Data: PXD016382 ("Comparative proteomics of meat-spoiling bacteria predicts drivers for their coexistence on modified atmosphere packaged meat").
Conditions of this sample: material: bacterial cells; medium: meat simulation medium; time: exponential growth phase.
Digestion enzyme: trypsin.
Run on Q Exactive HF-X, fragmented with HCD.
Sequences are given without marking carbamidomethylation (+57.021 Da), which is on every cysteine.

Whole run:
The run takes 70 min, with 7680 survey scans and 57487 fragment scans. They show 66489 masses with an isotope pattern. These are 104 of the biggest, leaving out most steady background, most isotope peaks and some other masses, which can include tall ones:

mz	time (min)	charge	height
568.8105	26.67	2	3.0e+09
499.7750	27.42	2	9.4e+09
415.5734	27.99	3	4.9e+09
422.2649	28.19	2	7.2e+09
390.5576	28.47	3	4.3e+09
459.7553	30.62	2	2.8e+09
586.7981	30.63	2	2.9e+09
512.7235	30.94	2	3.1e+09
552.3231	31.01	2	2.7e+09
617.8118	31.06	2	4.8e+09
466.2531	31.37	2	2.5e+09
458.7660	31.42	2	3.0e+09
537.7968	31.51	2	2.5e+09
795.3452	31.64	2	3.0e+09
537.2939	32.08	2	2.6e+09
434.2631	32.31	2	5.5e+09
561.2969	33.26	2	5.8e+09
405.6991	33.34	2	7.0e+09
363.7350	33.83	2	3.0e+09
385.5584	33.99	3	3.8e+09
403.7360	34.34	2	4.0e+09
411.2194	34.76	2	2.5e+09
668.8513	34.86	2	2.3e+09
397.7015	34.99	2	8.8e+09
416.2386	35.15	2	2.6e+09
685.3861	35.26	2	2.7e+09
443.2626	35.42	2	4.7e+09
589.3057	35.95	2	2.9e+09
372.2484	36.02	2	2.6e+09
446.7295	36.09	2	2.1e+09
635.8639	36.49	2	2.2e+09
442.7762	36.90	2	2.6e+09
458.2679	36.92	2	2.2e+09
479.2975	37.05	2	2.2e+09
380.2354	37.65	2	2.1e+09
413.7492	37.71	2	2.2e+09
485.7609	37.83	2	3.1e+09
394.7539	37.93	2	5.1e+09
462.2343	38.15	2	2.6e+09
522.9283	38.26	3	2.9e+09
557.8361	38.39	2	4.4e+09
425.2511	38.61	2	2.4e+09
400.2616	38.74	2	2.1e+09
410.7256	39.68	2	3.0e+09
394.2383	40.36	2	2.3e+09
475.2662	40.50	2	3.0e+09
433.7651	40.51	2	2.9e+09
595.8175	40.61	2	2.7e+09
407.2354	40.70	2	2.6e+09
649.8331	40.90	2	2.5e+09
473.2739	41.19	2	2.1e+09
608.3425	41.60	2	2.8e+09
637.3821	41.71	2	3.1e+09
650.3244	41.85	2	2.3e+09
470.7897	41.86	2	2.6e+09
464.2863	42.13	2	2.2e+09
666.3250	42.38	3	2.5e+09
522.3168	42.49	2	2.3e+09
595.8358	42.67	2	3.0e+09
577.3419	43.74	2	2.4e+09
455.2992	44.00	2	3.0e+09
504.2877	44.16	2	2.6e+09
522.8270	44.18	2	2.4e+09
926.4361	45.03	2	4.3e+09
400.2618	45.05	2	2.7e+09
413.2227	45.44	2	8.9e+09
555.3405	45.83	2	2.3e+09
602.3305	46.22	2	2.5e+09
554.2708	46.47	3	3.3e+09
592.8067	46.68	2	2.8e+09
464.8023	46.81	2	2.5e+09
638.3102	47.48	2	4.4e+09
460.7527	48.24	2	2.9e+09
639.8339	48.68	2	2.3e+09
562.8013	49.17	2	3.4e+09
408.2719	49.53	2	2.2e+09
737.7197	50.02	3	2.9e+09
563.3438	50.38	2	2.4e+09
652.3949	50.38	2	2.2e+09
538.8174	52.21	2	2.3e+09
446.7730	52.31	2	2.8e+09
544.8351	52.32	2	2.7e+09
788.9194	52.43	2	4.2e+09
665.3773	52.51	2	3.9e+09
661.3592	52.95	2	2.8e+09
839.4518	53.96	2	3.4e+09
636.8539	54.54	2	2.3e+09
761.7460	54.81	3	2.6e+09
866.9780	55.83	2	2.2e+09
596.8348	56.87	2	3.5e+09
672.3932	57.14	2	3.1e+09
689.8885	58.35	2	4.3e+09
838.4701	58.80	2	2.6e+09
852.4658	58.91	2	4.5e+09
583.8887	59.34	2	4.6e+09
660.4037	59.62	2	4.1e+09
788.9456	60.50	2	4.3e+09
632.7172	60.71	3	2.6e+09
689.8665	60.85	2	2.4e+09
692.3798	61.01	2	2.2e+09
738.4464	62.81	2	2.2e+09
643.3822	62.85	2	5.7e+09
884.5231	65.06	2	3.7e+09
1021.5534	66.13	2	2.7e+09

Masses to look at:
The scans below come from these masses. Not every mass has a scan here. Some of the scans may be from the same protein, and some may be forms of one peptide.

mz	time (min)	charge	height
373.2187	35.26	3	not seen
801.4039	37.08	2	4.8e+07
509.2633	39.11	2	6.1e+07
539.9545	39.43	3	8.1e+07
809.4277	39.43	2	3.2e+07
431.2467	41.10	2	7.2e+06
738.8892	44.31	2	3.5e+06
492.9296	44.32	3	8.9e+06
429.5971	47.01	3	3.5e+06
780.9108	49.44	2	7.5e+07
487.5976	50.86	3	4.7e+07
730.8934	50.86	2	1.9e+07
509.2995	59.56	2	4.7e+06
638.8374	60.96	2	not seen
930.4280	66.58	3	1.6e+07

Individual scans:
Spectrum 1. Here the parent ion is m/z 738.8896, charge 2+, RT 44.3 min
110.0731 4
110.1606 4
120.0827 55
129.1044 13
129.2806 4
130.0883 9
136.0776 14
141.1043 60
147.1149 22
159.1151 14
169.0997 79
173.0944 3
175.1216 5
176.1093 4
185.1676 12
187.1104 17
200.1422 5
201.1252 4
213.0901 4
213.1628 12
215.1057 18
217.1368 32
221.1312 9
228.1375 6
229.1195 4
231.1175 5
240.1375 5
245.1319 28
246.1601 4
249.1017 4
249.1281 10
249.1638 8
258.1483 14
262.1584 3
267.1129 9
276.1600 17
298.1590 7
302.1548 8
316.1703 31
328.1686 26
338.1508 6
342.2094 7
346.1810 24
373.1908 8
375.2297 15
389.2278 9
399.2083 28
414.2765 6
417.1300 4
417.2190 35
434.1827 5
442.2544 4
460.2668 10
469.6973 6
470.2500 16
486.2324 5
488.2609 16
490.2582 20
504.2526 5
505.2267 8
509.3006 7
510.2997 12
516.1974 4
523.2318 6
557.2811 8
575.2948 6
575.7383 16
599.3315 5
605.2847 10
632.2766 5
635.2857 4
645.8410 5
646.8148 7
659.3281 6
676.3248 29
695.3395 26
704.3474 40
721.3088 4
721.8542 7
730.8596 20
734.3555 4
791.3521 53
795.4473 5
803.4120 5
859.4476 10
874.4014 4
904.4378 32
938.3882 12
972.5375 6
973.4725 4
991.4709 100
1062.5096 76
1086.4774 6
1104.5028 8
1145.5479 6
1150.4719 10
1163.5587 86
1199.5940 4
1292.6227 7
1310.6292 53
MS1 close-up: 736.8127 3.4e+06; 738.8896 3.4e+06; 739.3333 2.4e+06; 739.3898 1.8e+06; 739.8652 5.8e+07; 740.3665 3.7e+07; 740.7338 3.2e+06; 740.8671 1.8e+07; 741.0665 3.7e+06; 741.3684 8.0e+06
Assignment: SVGNFITVHDM[Oxidation]LK (fairly confident)
Protein: Cysteine--tRNA ligase (cysS, A0A1D2LV38)
Marked peaks:
110.07,H immonium
120.08,F immonium
129.10,y1-H2O
130.09,y1-NH3
147.11,y1
159.12,a2
169.10,b2-H2O
187.11,b2
389.23,y3-H2O
504.25,y4-H2O
645.84,y11 2+
659.33,y5
795.45,y7-CH4SO
859.45,y7
972.54,y8
Likely co-fragmented peptide: APFTASIDADDVEK (2+, m/z 739.87): y2 276.16, b3 316.17, y3 375.23, b4 417.22, b5 488.26, y4 490.26, b6 575.29, y5 605.28, y6 676.32, y7 791.35, y8 904.44, y9 991.47, y10 1062.51, b11 1104.50, y11 1163.56, y12 1310.63

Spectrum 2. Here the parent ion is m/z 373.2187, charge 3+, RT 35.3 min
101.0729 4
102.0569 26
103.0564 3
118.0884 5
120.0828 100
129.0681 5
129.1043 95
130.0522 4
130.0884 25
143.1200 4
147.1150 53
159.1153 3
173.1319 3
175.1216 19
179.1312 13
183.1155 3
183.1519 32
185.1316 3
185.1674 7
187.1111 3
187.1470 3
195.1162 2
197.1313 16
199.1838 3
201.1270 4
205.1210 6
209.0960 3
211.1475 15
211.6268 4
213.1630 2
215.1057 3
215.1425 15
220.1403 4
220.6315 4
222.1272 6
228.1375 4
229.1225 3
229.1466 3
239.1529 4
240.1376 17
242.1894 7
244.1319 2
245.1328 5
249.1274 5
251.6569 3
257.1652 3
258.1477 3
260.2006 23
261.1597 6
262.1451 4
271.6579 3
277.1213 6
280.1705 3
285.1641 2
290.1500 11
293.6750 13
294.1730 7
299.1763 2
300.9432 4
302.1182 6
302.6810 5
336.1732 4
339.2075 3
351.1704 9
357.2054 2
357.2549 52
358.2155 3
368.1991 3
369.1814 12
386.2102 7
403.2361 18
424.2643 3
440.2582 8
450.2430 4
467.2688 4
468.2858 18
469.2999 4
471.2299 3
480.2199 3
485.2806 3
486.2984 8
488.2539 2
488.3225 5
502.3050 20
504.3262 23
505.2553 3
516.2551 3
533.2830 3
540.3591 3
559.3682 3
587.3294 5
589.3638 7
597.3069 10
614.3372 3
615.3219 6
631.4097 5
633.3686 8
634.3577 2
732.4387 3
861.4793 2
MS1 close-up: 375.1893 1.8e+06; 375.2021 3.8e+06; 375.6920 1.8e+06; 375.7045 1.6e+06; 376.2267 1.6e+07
Assignment: QKEVFEPIK (confident)
Protein: Cysteine--tRNA ligase (cysS, A0A1D2LV38)
Marked peaks:
101.07,a1
102.06,E immonium
120.08,F immonium
129.10,y1-H2O
130.09,y1-NH3
147.12,y1
179.13,y3 2+
239.15,b2-H2O
240.14,b2-NH3
242.19,y2-H2O
257.17,b2
260.20,y2
357.25,y3
358.22,a3
368.20,b3-H2O
369.18,b3-NH3
386.21,b3
467.27,b4-H2O
468.29,y4-H2O
485.28,b4
486.30,y4
614.34,b5-H2O
615.32,b5-NH3
633.37,y5
732.44,y6
861.48,y7

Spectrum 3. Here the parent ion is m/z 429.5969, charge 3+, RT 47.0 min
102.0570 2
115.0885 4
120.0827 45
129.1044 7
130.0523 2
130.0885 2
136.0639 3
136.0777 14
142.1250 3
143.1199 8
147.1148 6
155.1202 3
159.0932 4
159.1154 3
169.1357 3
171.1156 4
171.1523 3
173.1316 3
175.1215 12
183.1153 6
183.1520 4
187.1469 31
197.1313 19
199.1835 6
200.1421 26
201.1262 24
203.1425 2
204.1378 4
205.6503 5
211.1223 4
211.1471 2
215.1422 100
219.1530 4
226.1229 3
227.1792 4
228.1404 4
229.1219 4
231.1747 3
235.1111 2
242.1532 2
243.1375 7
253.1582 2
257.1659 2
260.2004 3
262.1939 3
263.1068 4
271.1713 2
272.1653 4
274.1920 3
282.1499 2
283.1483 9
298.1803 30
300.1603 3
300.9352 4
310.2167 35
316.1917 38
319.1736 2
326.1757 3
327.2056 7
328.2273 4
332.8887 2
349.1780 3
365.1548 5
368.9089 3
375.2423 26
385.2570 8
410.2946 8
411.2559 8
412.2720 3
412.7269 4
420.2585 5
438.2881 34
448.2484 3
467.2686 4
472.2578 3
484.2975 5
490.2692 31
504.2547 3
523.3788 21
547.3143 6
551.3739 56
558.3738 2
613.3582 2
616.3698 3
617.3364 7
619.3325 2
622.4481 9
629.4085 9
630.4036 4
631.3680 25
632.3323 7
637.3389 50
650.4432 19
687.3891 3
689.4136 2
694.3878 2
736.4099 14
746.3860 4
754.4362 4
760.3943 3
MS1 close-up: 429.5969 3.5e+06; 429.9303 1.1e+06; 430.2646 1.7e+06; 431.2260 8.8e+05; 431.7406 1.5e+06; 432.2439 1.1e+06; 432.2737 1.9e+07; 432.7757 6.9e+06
Assignment: ARPIIVFDTVR (confident)
Protein: Cysteine--tRNA ligase (cysS, A0A1D2LV38)
Marked peaks:
120.08,F immonium
175.12,y1
211.12,b2-NH3
257.17,y2-NH3
274.19,y2
319.17,y5 2+
375.24,y3
410.29,a4
438.29,b4
472.26,y4-H2O
490.27,y4
523.38,a5
551.37,b5
619.33,y5-H2O
622.45,a6
637.34,y5
650.44,b6
736.41,y6

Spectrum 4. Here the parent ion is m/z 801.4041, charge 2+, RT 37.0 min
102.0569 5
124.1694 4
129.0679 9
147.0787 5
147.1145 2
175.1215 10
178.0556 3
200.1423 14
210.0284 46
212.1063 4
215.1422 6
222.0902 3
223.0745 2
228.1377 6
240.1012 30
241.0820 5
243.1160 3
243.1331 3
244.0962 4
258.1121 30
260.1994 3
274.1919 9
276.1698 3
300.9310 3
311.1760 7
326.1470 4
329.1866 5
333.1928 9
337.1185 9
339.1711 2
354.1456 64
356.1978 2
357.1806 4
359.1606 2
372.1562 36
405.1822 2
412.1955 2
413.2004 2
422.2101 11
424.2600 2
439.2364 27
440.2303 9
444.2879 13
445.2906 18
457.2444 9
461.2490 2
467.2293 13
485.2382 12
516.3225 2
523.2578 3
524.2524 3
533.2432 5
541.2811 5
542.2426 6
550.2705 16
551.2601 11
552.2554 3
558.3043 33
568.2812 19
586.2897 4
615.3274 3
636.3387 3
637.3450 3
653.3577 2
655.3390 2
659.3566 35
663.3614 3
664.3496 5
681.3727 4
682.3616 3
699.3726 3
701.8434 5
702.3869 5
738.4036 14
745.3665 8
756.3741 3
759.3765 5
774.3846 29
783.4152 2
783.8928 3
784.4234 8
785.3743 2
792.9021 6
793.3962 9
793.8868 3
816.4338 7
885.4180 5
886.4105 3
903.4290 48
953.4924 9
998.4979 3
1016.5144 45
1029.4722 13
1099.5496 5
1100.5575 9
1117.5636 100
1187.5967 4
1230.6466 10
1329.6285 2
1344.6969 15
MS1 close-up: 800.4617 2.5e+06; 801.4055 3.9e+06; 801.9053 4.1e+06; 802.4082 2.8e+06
Assignment: EQNITLEDTPQGTR (confident)
Protein: Cysteine--tRNA ligase (cysS, A0A1D2LV38)
Marked peaks:
102.06,a1
175.12,y1
200.14,internal NI-CO
215.14,internal IT
228.14,internal NI
240.10,b2-H2O
241.08,b2-NH3
258.11,b2
276.17,y2
311.18,internal NIT-H2O
329.19,internal NIT
333.19,y3
354.15,b3-H2O
356.20,internal QNI
372.16,b3
457.24,a4
461.25,y4
467.23,b4-H2O
485.24,b4
541.28,y5-NH3
558.30,y5
568.28,b5-H2O
586.29,b5
659.36,y6
681.37,b6-H2O
699.37,b6
756.37,y7-H2O
774.38,y7
885.42,y8-H2O
886.41,y8-NH3
903.43,y8
998.50,y9-H2O
1016.51,y9
1099.55,y10-H2O
1117.56,y10
1230.65,y11
1344.70,y12

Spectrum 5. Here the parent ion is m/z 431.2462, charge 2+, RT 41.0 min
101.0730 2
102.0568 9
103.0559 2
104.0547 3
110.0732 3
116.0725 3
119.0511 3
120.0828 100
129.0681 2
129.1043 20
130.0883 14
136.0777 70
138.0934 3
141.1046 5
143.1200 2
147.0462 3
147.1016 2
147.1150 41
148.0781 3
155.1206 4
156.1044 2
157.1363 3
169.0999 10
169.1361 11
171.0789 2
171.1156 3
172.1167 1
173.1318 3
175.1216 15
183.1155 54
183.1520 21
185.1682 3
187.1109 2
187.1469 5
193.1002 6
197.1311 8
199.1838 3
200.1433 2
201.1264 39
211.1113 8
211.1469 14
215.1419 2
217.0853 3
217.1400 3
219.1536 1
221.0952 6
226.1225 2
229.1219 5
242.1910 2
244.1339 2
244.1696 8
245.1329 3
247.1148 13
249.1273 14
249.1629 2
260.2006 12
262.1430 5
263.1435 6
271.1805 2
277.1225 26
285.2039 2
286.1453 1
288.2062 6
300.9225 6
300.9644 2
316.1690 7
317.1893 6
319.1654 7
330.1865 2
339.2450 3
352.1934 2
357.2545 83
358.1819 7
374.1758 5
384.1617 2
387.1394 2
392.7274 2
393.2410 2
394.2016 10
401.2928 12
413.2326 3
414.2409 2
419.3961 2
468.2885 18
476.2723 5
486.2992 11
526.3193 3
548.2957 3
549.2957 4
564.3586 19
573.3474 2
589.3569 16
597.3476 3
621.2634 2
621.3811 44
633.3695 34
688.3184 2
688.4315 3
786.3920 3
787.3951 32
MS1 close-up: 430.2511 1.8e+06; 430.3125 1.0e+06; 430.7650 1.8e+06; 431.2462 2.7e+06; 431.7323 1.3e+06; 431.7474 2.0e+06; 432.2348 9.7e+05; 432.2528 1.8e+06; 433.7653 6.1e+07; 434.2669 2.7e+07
Compared with scan 2, this peptide measures about 256.16 Da lighter. Shared peaks include scan 2's y1, y2, y3, y4 and y5. Shifted by that mass: that scan's b4 to 229.12 (b2 here).
Assignment: EVFEPIK (confident)
Protein: Cysteine--tRNA ligase (cysS, A0A1D2LV38)
Marked peaks:
102.06,a1
120.08,F immonium
129.10,y1-H2O
130.09,y1-NH3
147.12,y1
201.13,a2
211.11,b2-H2O
229.12,b2
242.19,y2-H2O
260.20,y2
317.19,y5 2+
339.25,y3-H2O
357.25,y3
358.18,b3-H2O
374.18,internal FEP
468.29,y4-H2O
486.30,y4
633.37,y5

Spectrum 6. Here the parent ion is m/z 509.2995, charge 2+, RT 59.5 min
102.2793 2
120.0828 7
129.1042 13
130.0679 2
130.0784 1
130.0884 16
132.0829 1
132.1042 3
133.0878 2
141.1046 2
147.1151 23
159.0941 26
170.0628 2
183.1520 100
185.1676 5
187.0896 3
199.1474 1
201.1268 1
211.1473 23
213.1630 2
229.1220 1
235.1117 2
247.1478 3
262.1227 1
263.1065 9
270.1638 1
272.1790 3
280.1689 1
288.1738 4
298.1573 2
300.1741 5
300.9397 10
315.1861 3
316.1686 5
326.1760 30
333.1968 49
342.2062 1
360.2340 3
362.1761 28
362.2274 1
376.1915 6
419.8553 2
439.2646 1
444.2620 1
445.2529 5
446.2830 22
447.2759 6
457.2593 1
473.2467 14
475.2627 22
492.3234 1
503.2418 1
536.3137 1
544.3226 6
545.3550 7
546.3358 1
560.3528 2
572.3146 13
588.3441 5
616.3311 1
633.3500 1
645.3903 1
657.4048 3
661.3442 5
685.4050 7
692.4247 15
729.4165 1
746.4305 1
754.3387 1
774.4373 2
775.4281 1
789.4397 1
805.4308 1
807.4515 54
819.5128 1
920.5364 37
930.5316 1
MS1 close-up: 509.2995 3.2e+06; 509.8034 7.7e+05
Assignment: PLDFVLWK (confident)
Protein: Cysteine--tRNA ligase (cysS, A0A1D2LV38)
Marked peaks:
120.08,F immonium
129.10,y1-H2O
130.09,y1-NH3
147.12,y1
159.09,W immonium
183.15,a2
185.17,internal VL-CO
201.13,internal LD-CO
211.15,b2
213.16,internal VL
229.12,internal LD
235.11,internal DF-CO
247.15,internal FV
263.11,internal DF
272.18,internal LW-CO
300.17,internal LW
315.19,y2-H2O
316.17,y2-NH3
326.18,b3
333.20,y2
360.23,internal FVL
362.18,internal DFV
376.19,internal LDF
445.25,a4
446.28,y3
473.25,b4
475.26,internal LDFV
544.32,a5
545.36,y4
572.31,b5
657.40,a6
685.41,b6
692.42,y5
789.44,y6-H2O
807.45,y6
920.54,y7

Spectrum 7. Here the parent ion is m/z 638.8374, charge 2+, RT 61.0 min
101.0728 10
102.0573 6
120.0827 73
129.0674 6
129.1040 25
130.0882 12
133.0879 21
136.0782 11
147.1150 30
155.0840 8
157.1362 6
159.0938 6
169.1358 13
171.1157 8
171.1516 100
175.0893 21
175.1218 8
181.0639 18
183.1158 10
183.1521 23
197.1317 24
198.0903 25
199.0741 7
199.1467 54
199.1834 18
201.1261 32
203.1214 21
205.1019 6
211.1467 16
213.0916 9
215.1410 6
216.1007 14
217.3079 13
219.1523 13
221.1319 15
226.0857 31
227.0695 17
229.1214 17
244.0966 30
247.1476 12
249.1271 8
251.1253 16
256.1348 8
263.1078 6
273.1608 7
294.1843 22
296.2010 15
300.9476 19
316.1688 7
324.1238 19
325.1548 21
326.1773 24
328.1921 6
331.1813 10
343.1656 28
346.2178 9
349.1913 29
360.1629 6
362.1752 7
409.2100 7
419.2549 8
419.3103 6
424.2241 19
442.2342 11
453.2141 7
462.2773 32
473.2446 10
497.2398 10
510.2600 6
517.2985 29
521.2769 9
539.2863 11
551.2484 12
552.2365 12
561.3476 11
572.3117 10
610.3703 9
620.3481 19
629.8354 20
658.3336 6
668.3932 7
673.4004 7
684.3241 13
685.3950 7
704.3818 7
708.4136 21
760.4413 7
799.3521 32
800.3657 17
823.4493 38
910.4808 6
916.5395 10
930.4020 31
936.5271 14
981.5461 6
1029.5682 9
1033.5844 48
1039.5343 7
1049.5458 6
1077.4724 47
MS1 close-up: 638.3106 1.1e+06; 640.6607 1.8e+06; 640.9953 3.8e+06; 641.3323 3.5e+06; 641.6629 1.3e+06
Assignment: QDPLDFVLW[Oxidation]K (fairly confident)
Protein: Cysteine--tRNA ligase (cysS, A0A1D2LV38)
Marked peaks:
101.07,a1
120.08,F immonium
129.10,y1-H2O
130.09,y1-NH3
147.12,y1
159.09,W immonium
216.10,a2
226.09,b2-H2O
227.07,b2-NH3
244.10,b2
324.12,b3-NH3
326.18,internal DPL
331.18,y2-H2O
349.19,y2
362.18,internal DFV
462.28,y3
473.24,internal PLDF
517.30,y8 2+
551.25,b5-H2O
552.24,b5-NH3
561.35,y4
572.31,internal PLDFV
629.84,p-H2O 2+
708.41,y5
823.45,y6
910.48,b8-H2O
936.53,y7
1033.58,y8

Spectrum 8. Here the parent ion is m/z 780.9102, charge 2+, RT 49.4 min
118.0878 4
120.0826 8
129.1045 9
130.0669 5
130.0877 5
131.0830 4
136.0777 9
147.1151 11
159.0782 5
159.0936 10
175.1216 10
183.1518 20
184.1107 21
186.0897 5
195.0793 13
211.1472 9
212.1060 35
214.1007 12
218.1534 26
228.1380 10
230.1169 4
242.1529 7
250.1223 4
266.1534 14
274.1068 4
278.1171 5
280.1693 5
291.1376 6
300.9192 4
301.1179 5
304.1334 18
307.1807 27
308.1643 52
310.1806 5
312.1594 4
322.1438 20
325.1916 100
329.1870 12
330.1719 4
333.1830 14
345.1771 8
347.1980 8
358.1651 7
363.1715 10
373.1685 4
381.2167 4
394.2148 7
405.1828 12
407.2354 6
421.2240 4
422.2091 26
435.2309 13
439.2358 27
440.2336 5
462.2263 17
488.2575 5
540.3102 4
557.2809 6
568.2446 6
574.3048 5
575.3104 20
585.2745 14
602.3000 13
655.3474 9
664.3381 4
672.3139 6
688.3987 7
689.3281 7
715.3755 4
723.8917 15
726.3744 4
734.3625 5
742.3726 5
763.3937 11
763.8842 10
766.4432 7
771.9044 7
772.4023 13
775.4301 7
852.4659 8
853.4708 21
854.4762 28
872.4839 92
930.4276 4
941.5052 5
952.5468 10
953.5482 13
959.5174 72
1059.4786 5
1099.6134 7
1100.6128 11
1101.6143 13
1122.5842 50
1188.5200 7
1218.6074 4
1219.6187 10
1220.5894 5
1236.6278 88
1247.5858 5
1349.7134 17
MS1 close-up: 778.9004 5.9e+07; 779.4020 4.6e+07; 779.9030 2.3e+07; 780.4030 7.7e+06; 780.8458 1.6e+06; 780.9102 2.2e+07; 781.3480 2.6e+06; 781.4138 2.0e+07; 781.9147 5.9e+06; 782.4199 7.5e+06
Assignment: NPINYSPSLLEDAK (confident)
Protein: Cysteine--tRNA ligase (cysS, A0A1D2LV38)
Marked peaks:
129.10,y1-H2O
130.09,y1-NH3
136.08,Y immonium
147.12,y1
183.15,internal PI-CO
184.11,a2
195.08,b2-NH3
211.15,internal PI
212.11,b2
218.15,y2
228.14,internal IN
250.12,internal NY-CO
278.12,internal NY
307.18,b3-H2O
308.16,b3-NH3
325.19,b3
333.18,y3
358.17,internal LED
421.22,b4-H2O
422.21,b4-NH3
439.24,b4
462.23,y4
488.26,internal PINY
540.31,internal PSLLE
574.30,a5
575.31,y5
585.27,b5-NH3
602.30,b5
672.31,b6-NH3
688.40,y6
689.33,b6
715.38,y13-NH3 2+
723.89,y13 2+
771.90,p-H2O 2+
772.40,p-NH3 2+
775.43,y7
854.48,y8-H2O
872.48,y8
941.51,y9-H2O
959.52,y9
1122.58,y10
1218.61,y11-H2O
1236.63,y11
1349.71,y12
Likely co-fragmented peptide: WWEEGYDDVYAK (2+, m/z 780.85): b2 373.17, y3 381.22, y8 930.43, y9 1059.48, y10 1188.52

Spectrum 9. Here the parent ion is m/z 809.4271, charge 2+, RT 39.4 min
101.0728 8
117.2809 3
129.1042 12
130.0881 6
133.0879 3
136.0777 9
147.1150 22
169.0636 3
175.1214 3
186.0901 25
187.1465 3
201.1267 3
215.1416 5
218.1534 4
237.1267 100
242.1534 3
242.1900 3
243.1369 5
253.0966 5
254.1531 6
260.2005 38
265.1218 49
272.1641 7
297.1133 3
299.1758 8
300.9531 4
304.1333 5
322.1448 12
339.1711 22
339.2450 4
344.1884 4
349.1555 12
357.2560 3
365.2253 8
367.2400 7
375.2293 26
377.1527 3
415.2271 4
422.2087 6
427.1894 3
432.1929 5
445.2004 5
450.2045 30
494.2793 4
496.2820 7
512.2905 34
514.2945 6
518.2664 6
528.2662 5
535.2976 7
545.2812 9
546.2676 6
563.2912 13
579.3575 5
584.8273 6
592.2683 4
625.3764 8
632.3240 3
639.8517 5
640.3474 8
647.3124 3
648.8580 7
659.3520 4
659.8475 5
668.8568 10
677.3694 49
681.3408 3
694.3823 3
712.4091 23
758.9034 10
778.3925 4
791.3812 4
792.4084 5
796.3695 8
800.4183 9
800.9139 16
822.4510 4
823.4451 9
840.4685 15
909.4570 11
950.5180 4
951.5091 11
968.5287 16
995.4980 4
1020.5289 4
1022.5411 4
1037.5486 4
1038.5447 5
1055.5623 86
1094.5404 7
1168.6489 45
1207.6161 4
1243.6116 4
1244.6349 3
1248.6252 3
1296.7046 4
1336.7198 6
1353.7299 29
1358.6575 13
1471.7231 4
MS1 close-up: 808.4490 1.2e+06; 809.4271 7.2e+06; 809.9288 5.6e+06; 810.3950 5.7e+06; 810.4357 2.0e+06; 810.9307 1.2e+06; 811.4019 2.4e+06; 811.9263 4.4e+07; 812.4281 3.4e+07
Assignment: TYGQLSQQSLHDLK (confident)
Protein: Cysteine--tRNA ligase (cysS, A0A1D2LV38)
Marked peaks:
101.07,Q immonium
129.10,y1-H2O
130.09,y1-NH3
136.08,Y immonium
147.12,y1
186.09,internal GQ
201.13,internal LS
237.13,a2
242.15,internal QL
242.19,y2-H2O
253.10,internal HD
260.20,y2
265.12,b2
299.18,internal GQL
304.13,b3-H2O
322.14,b3
349.16,internal YGQ
375.23,y3
422.21,a4
432.19,b4-H2O
450.20,b4
494.28,y4-H2O
512.29,y4
535.30,a5
545.28,b5-H2O
546.27,b5-NH3
563.29,b5
584.83,y10 2+
625.38,y5
639.85,y11-H2O 2+
640.35,y11-NH3 2+
648.86,y11 2+
668.86,y12-NH3 2+
677.37,y12 2+
712.41,y6
758.90,y13 2+
800.42,p-H2O 2+
800.91,p-NH3 2+
822.45,y7-H2O
823.45,y7-NH3
840.47,y7
950.52,y8-H2O
951.51,y8-NH3
968.53,y8
1037.55,y9-H2O
1038.54,y9-NH3
1055.56,y9
1168.65,y10
1296.70,y11
1353.73,y12
1358.66,b12

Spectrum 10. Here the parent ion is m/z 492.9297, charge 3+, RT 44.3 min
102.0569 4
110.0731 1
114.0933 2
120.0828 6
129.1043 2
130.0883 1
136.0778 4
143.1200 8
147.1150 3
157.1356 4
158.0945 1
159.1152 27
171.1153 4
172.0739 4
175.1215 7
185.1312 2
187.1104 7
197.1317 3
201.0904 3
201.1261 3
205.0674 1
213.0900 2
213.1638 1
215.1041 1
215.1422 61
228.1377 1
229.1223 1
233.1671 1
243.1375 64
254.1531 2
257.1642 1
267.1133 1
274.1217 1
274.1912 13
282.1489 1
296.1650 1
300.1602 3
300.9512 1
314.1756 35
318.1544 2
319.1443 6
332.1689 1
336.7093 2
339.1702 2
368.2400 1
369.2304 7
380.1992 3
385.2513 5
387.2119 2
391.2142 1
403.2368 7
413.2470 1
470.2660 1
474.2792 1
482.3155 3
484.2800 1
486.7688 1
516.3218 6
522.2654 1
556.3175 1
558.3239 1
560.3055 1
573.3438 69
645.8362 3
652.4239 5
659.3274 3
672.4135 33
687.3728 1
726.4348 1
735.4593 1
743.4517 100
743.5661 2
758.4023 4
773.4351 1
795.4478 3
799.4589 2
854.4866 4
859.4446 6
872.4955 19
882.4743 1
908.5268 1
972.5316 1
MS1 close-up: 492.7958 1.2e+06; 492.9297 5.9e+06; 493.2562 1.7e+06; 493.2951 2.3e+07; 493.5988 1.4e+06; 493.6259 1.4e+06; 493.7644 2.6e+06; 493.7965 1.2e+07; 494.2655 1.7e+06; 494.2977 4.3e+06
Same neutral mass as scan 1, in a different charge state and at about the same time. Recurring here: scan 1's b2, y1, y5, y7, y8 and y11 2+.
Assignment: SVGNFITVHDM[Oxidation]LK (fairly confident)
Protein: Cysteine--tRNA ligase (cysS, A0A1D2LV38)
Marked peaks:
110.07,H immonium
120.08,F immonium
129.10,y1-H2O
130.09,y1-NH3
147.12,y1
159.12,a2
187.11,b2
486.77,y8 2+
522.27,y4
560.31,y9 2+
645.84,y11 2+
659.33,y5
758.40,y6
795.45,y7-CH4SO
859.44,y7
908.53,y8-CH4SO
972.53,y8
Likely co-fragmented peptide: LEAVGLEVR (2+, m/z 493.30): y1 175.12, b2 243.14, y2 274.19, b3 314.18, y3 403.24, b4 413.25, b5 470.27, y4 516.32, y5 573.34, y6 672.41, y7 743.45, y8 872.50

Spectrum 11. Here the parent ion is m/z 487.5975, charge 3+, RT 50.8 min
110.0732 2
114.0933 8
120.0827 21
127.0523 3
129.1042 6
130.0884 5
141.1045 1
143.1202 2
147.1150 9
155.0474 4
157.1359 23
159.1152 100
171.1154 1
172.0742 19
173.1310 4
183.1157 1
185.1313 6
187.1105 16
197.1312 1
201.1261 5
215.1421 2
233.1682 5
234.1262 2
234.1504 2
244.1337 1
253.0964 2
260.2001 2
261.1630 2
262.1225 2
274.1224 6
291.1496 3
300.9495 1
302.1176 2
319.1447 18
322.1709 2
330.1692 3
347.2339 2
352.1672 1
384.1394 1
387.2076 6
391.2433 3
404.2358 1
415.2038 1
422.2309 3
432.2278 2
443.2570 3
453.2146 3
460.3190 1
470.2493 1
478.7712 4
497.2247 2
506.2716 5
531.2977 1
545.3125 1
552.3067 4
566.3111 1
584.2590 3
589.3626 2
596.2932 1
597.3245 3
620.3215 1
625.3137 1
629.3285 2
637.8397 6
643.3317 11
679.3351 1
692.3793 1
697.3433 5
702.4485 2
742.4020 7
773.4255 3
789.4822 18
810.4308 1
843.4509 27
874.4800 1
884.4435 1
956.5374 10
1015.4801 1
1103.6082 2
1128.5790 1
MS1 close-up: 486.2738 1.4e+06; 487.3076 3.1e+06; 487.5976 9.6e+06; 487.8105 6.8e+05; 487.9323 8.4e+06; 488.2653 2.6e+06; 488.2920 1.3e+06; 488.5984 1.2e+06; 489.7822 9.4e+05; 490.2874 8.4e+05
Compared with scan 1, the neutral mass is about 15.99 Da lighter. The peaks in common include that scan's b2 and y1. Shifted by that mass, divided by the ion's charge: scan 1's y5 to 643.33, y7 to 843.45, y8 to 956.54, y11 2+ to 637.84.
Assignment: SVGNFITVHDMLK (confident)
Protein: Cysteine--tRNA ligase (cysS, A0A1D2LV38)
Marked peaks:
110.07,H immonium
120.08,F immonium
129.10,y1-H2O
130.09,y1-NH3
147.12,y1
159.12,a2
172.07,internal GN
173.13,internal TV-CO
183.12,internal TV-H2O
187.11,b2
197.13,internal IT-H2O
201.13,internal TV
215.14,internal IT
233.17,internal FI-CO
234.13,internal NF-CO
244.13,b3
253.10,internal HD
260.20,y2
261.16,internal FI
262.12,internal NF
319.14,internal GNF
322.17,y5 2+
352.17,internal VHD
384.14,internal HDM
391.24,y3
422.23,y7 2+
432.23,internal GNFI
453.21,internal TVHD
478.77,y8 2+
497.22,internal HDML
506.27,y4
552.31,y9 2+
629.33,y11-NH3 2+
637.84,y11 2+
643.33,y5
742.40,y6
843.45,y7
956.54,y8
1103.61,y9

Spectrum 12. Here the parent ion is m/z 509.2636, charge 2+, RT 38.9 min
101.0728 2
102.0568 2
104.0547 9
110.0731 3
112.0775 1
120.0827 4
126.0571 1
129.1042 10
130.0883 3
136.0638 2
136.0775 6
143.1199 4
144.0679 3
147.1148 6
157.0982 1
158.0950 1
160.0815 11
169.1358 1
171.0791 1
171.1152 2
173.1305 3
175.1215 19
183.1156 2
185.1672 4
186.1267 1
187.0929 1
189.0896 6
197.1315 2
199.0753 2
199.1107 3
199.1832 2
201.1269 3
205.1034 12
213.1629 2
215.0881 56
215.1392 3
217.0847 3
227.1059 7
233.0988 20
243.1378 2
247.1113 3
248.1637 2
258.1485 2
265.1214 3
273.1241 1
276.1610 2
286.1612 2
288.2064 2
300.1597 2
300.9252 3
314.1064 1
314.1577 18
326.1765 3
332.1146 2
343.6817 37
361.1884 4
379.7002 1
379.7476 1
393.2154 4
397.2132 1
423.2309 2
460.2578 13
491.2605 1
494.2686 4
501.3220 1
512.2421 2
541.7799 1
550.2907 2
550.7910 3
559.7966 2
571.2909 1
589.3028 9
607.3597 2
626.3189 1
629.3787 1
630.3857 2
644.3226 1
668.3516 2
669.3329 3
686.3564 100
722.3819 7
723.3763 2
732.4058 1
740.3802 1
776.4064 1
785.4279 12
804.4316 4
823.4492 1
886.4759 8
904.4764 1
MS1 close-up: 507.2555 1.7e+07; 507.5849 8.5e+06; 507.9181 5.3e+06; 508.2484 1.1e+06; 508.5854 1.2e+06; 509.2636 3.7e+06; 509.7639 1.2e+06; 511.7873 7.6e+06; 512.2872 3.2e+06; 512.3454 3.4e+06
Assignment: MTVPEVADR (confident)
Protein: Cysteine--tRNA ligase (cysS, A0A1D2LV38)
Marked peaks:
102.06,E immonium
104.05,M immonium
143.12,internal VA-CO
158.10,y1-NH3
169.14,internal VP-CO
171.12,internal VA
173.13,internal TV-CO
175.12,y1
183.12,internal TV-H2O
197.13,internal VP
199.11,internal PE-CO
201.13,internal TV
205.10,a2
215.09,b2-H2O
227.11,internal PE
233.10,b2
273.12,y2-NH3
300.16,internal EVA
314.16,b3-H2O
326.18,internal VPE
343.68,y6 2+
361.19,y3
393.22,y7 2+
397.21,internal PEVA
460.26,y4
512.24,internal PEVAD
571.29,y5-H2O
589.30,y5
668.35,y6-H2O
669.33,y6-NH3
686.36,y6
785.43,y7
886.48,y8

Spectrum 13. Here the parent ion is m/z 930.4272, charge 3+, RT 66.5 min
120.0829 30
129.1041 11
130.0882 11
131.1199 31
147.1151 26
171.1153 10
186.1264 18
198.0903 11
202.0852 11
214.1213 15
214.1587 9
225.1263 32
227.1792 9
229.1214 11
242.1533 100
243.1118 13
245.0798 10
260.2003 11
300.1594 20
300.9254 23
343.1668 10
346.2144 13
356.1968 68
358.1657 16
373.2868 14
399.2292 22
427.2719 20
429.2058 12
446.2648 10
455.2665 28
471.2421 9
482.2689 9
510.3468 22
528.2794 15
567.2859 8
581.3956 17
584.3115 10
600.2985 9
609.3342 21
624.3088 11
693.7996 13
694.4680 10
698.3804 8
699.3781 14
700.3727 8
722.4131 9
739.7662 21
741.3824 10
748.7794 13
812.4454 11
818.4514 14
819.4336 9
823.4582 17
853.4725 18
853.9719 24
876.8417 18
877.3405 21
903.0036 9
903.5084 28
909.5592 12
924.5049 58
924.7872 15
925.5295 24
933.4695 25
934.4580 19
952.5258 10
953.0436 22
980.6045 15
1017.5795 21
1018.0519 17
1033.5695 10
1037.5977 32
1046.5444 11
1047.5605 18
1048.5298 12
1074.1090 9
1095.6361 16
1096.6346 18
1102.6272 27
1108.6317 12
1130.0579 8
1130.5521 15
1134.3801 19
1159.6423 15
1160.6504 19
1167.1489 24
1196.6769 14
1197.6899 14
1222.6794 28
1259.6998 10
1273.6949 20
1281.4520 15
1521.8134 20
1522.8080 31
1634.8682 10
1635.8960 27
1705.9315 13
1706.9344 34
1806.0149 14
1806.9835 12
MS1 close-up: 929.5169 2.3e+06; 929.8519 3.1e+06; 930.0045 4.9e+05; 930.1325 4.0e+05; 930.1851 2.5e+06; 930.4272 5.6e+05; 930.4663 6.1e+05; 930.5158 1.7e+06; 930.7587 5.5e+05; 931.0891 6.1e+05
Assignment: DFEHEMDDDFNTANAITTLYDLAK (confident)
Protein: Cysteine--tRNA ligase (cysS, A0A1D2LV38)
Marked peaks:
120.08,F immonium
129.10,y1-H2O
130.09,y1-NH3
147.12,y1
300.16,internal DLA
446.26,y4
609.33,y5
722.41,y6
739.77,b12-H2O 2+
748.78,b12 2+
819.43,y15-H2O 2+
823.46,y7
876.84,b15 2+
877.34,b15 2+ iso1
924.50,y8
934.46,y17-H2O 2+
1037.60,y9
1108.63,y10
1134.38,b9
1222.68,y11
1281.45,b10
Likely co-fragmented peptide: EDILEVLISEEEIAQK (2+, m/z 929.50): b2 245.08, y3 346.21, b3 358.17, b7 812.45, b8 925.53, y9 1046.54

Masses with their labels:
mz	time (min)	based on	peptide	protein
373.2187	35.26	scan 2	QKEVFEPIK	cysS
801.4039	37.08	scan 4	EQNITLEDTPQGTR	cysS
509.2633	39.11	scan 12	MTVPEVADR	cysS
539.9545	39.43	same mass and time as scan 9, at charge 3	TYGQLSQQSLHDLK	cysS
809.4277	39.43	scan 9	TYGQLSQQSLHDLK	cysS
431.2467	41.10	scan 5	EVFEPIK	cysS
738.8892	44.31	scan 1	SVGNFITVHDM[Oxidation]LK	cysS
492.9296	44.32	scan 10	SVGNFITVHDM[Oxidation]LK	cysS
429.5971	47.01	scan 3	ARPIIVFDTVR	cysS
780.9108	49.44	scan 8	NPINYSPSLLEDAK	cysS
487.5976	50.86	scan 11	SVGNFITVHDMLK	cysS
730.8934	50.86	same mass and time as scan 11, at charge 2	SVGNFITVHDMLK	cysS
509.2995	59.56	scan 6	PLDFVLWK	cysS
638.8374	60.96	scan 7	QDPLDFVLW[Oxidation]K	cysS
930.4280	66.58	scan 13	DFEHEMDDDFNTANAITTLYDLAK	cysS

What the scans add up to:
- Scans 1, 2, 3, 4, 5, 6, 7, 8, 9, 10, 11, 12 and 13: 11 peptides of Cysteine--tRNA ligase (cysS, A0A1D2LV38). These scans cover residues 12-20, 42-52, 84-92, 151-164, 176-185, 270-282, 300-313, 354-377 and 455-468 of its 472 residues.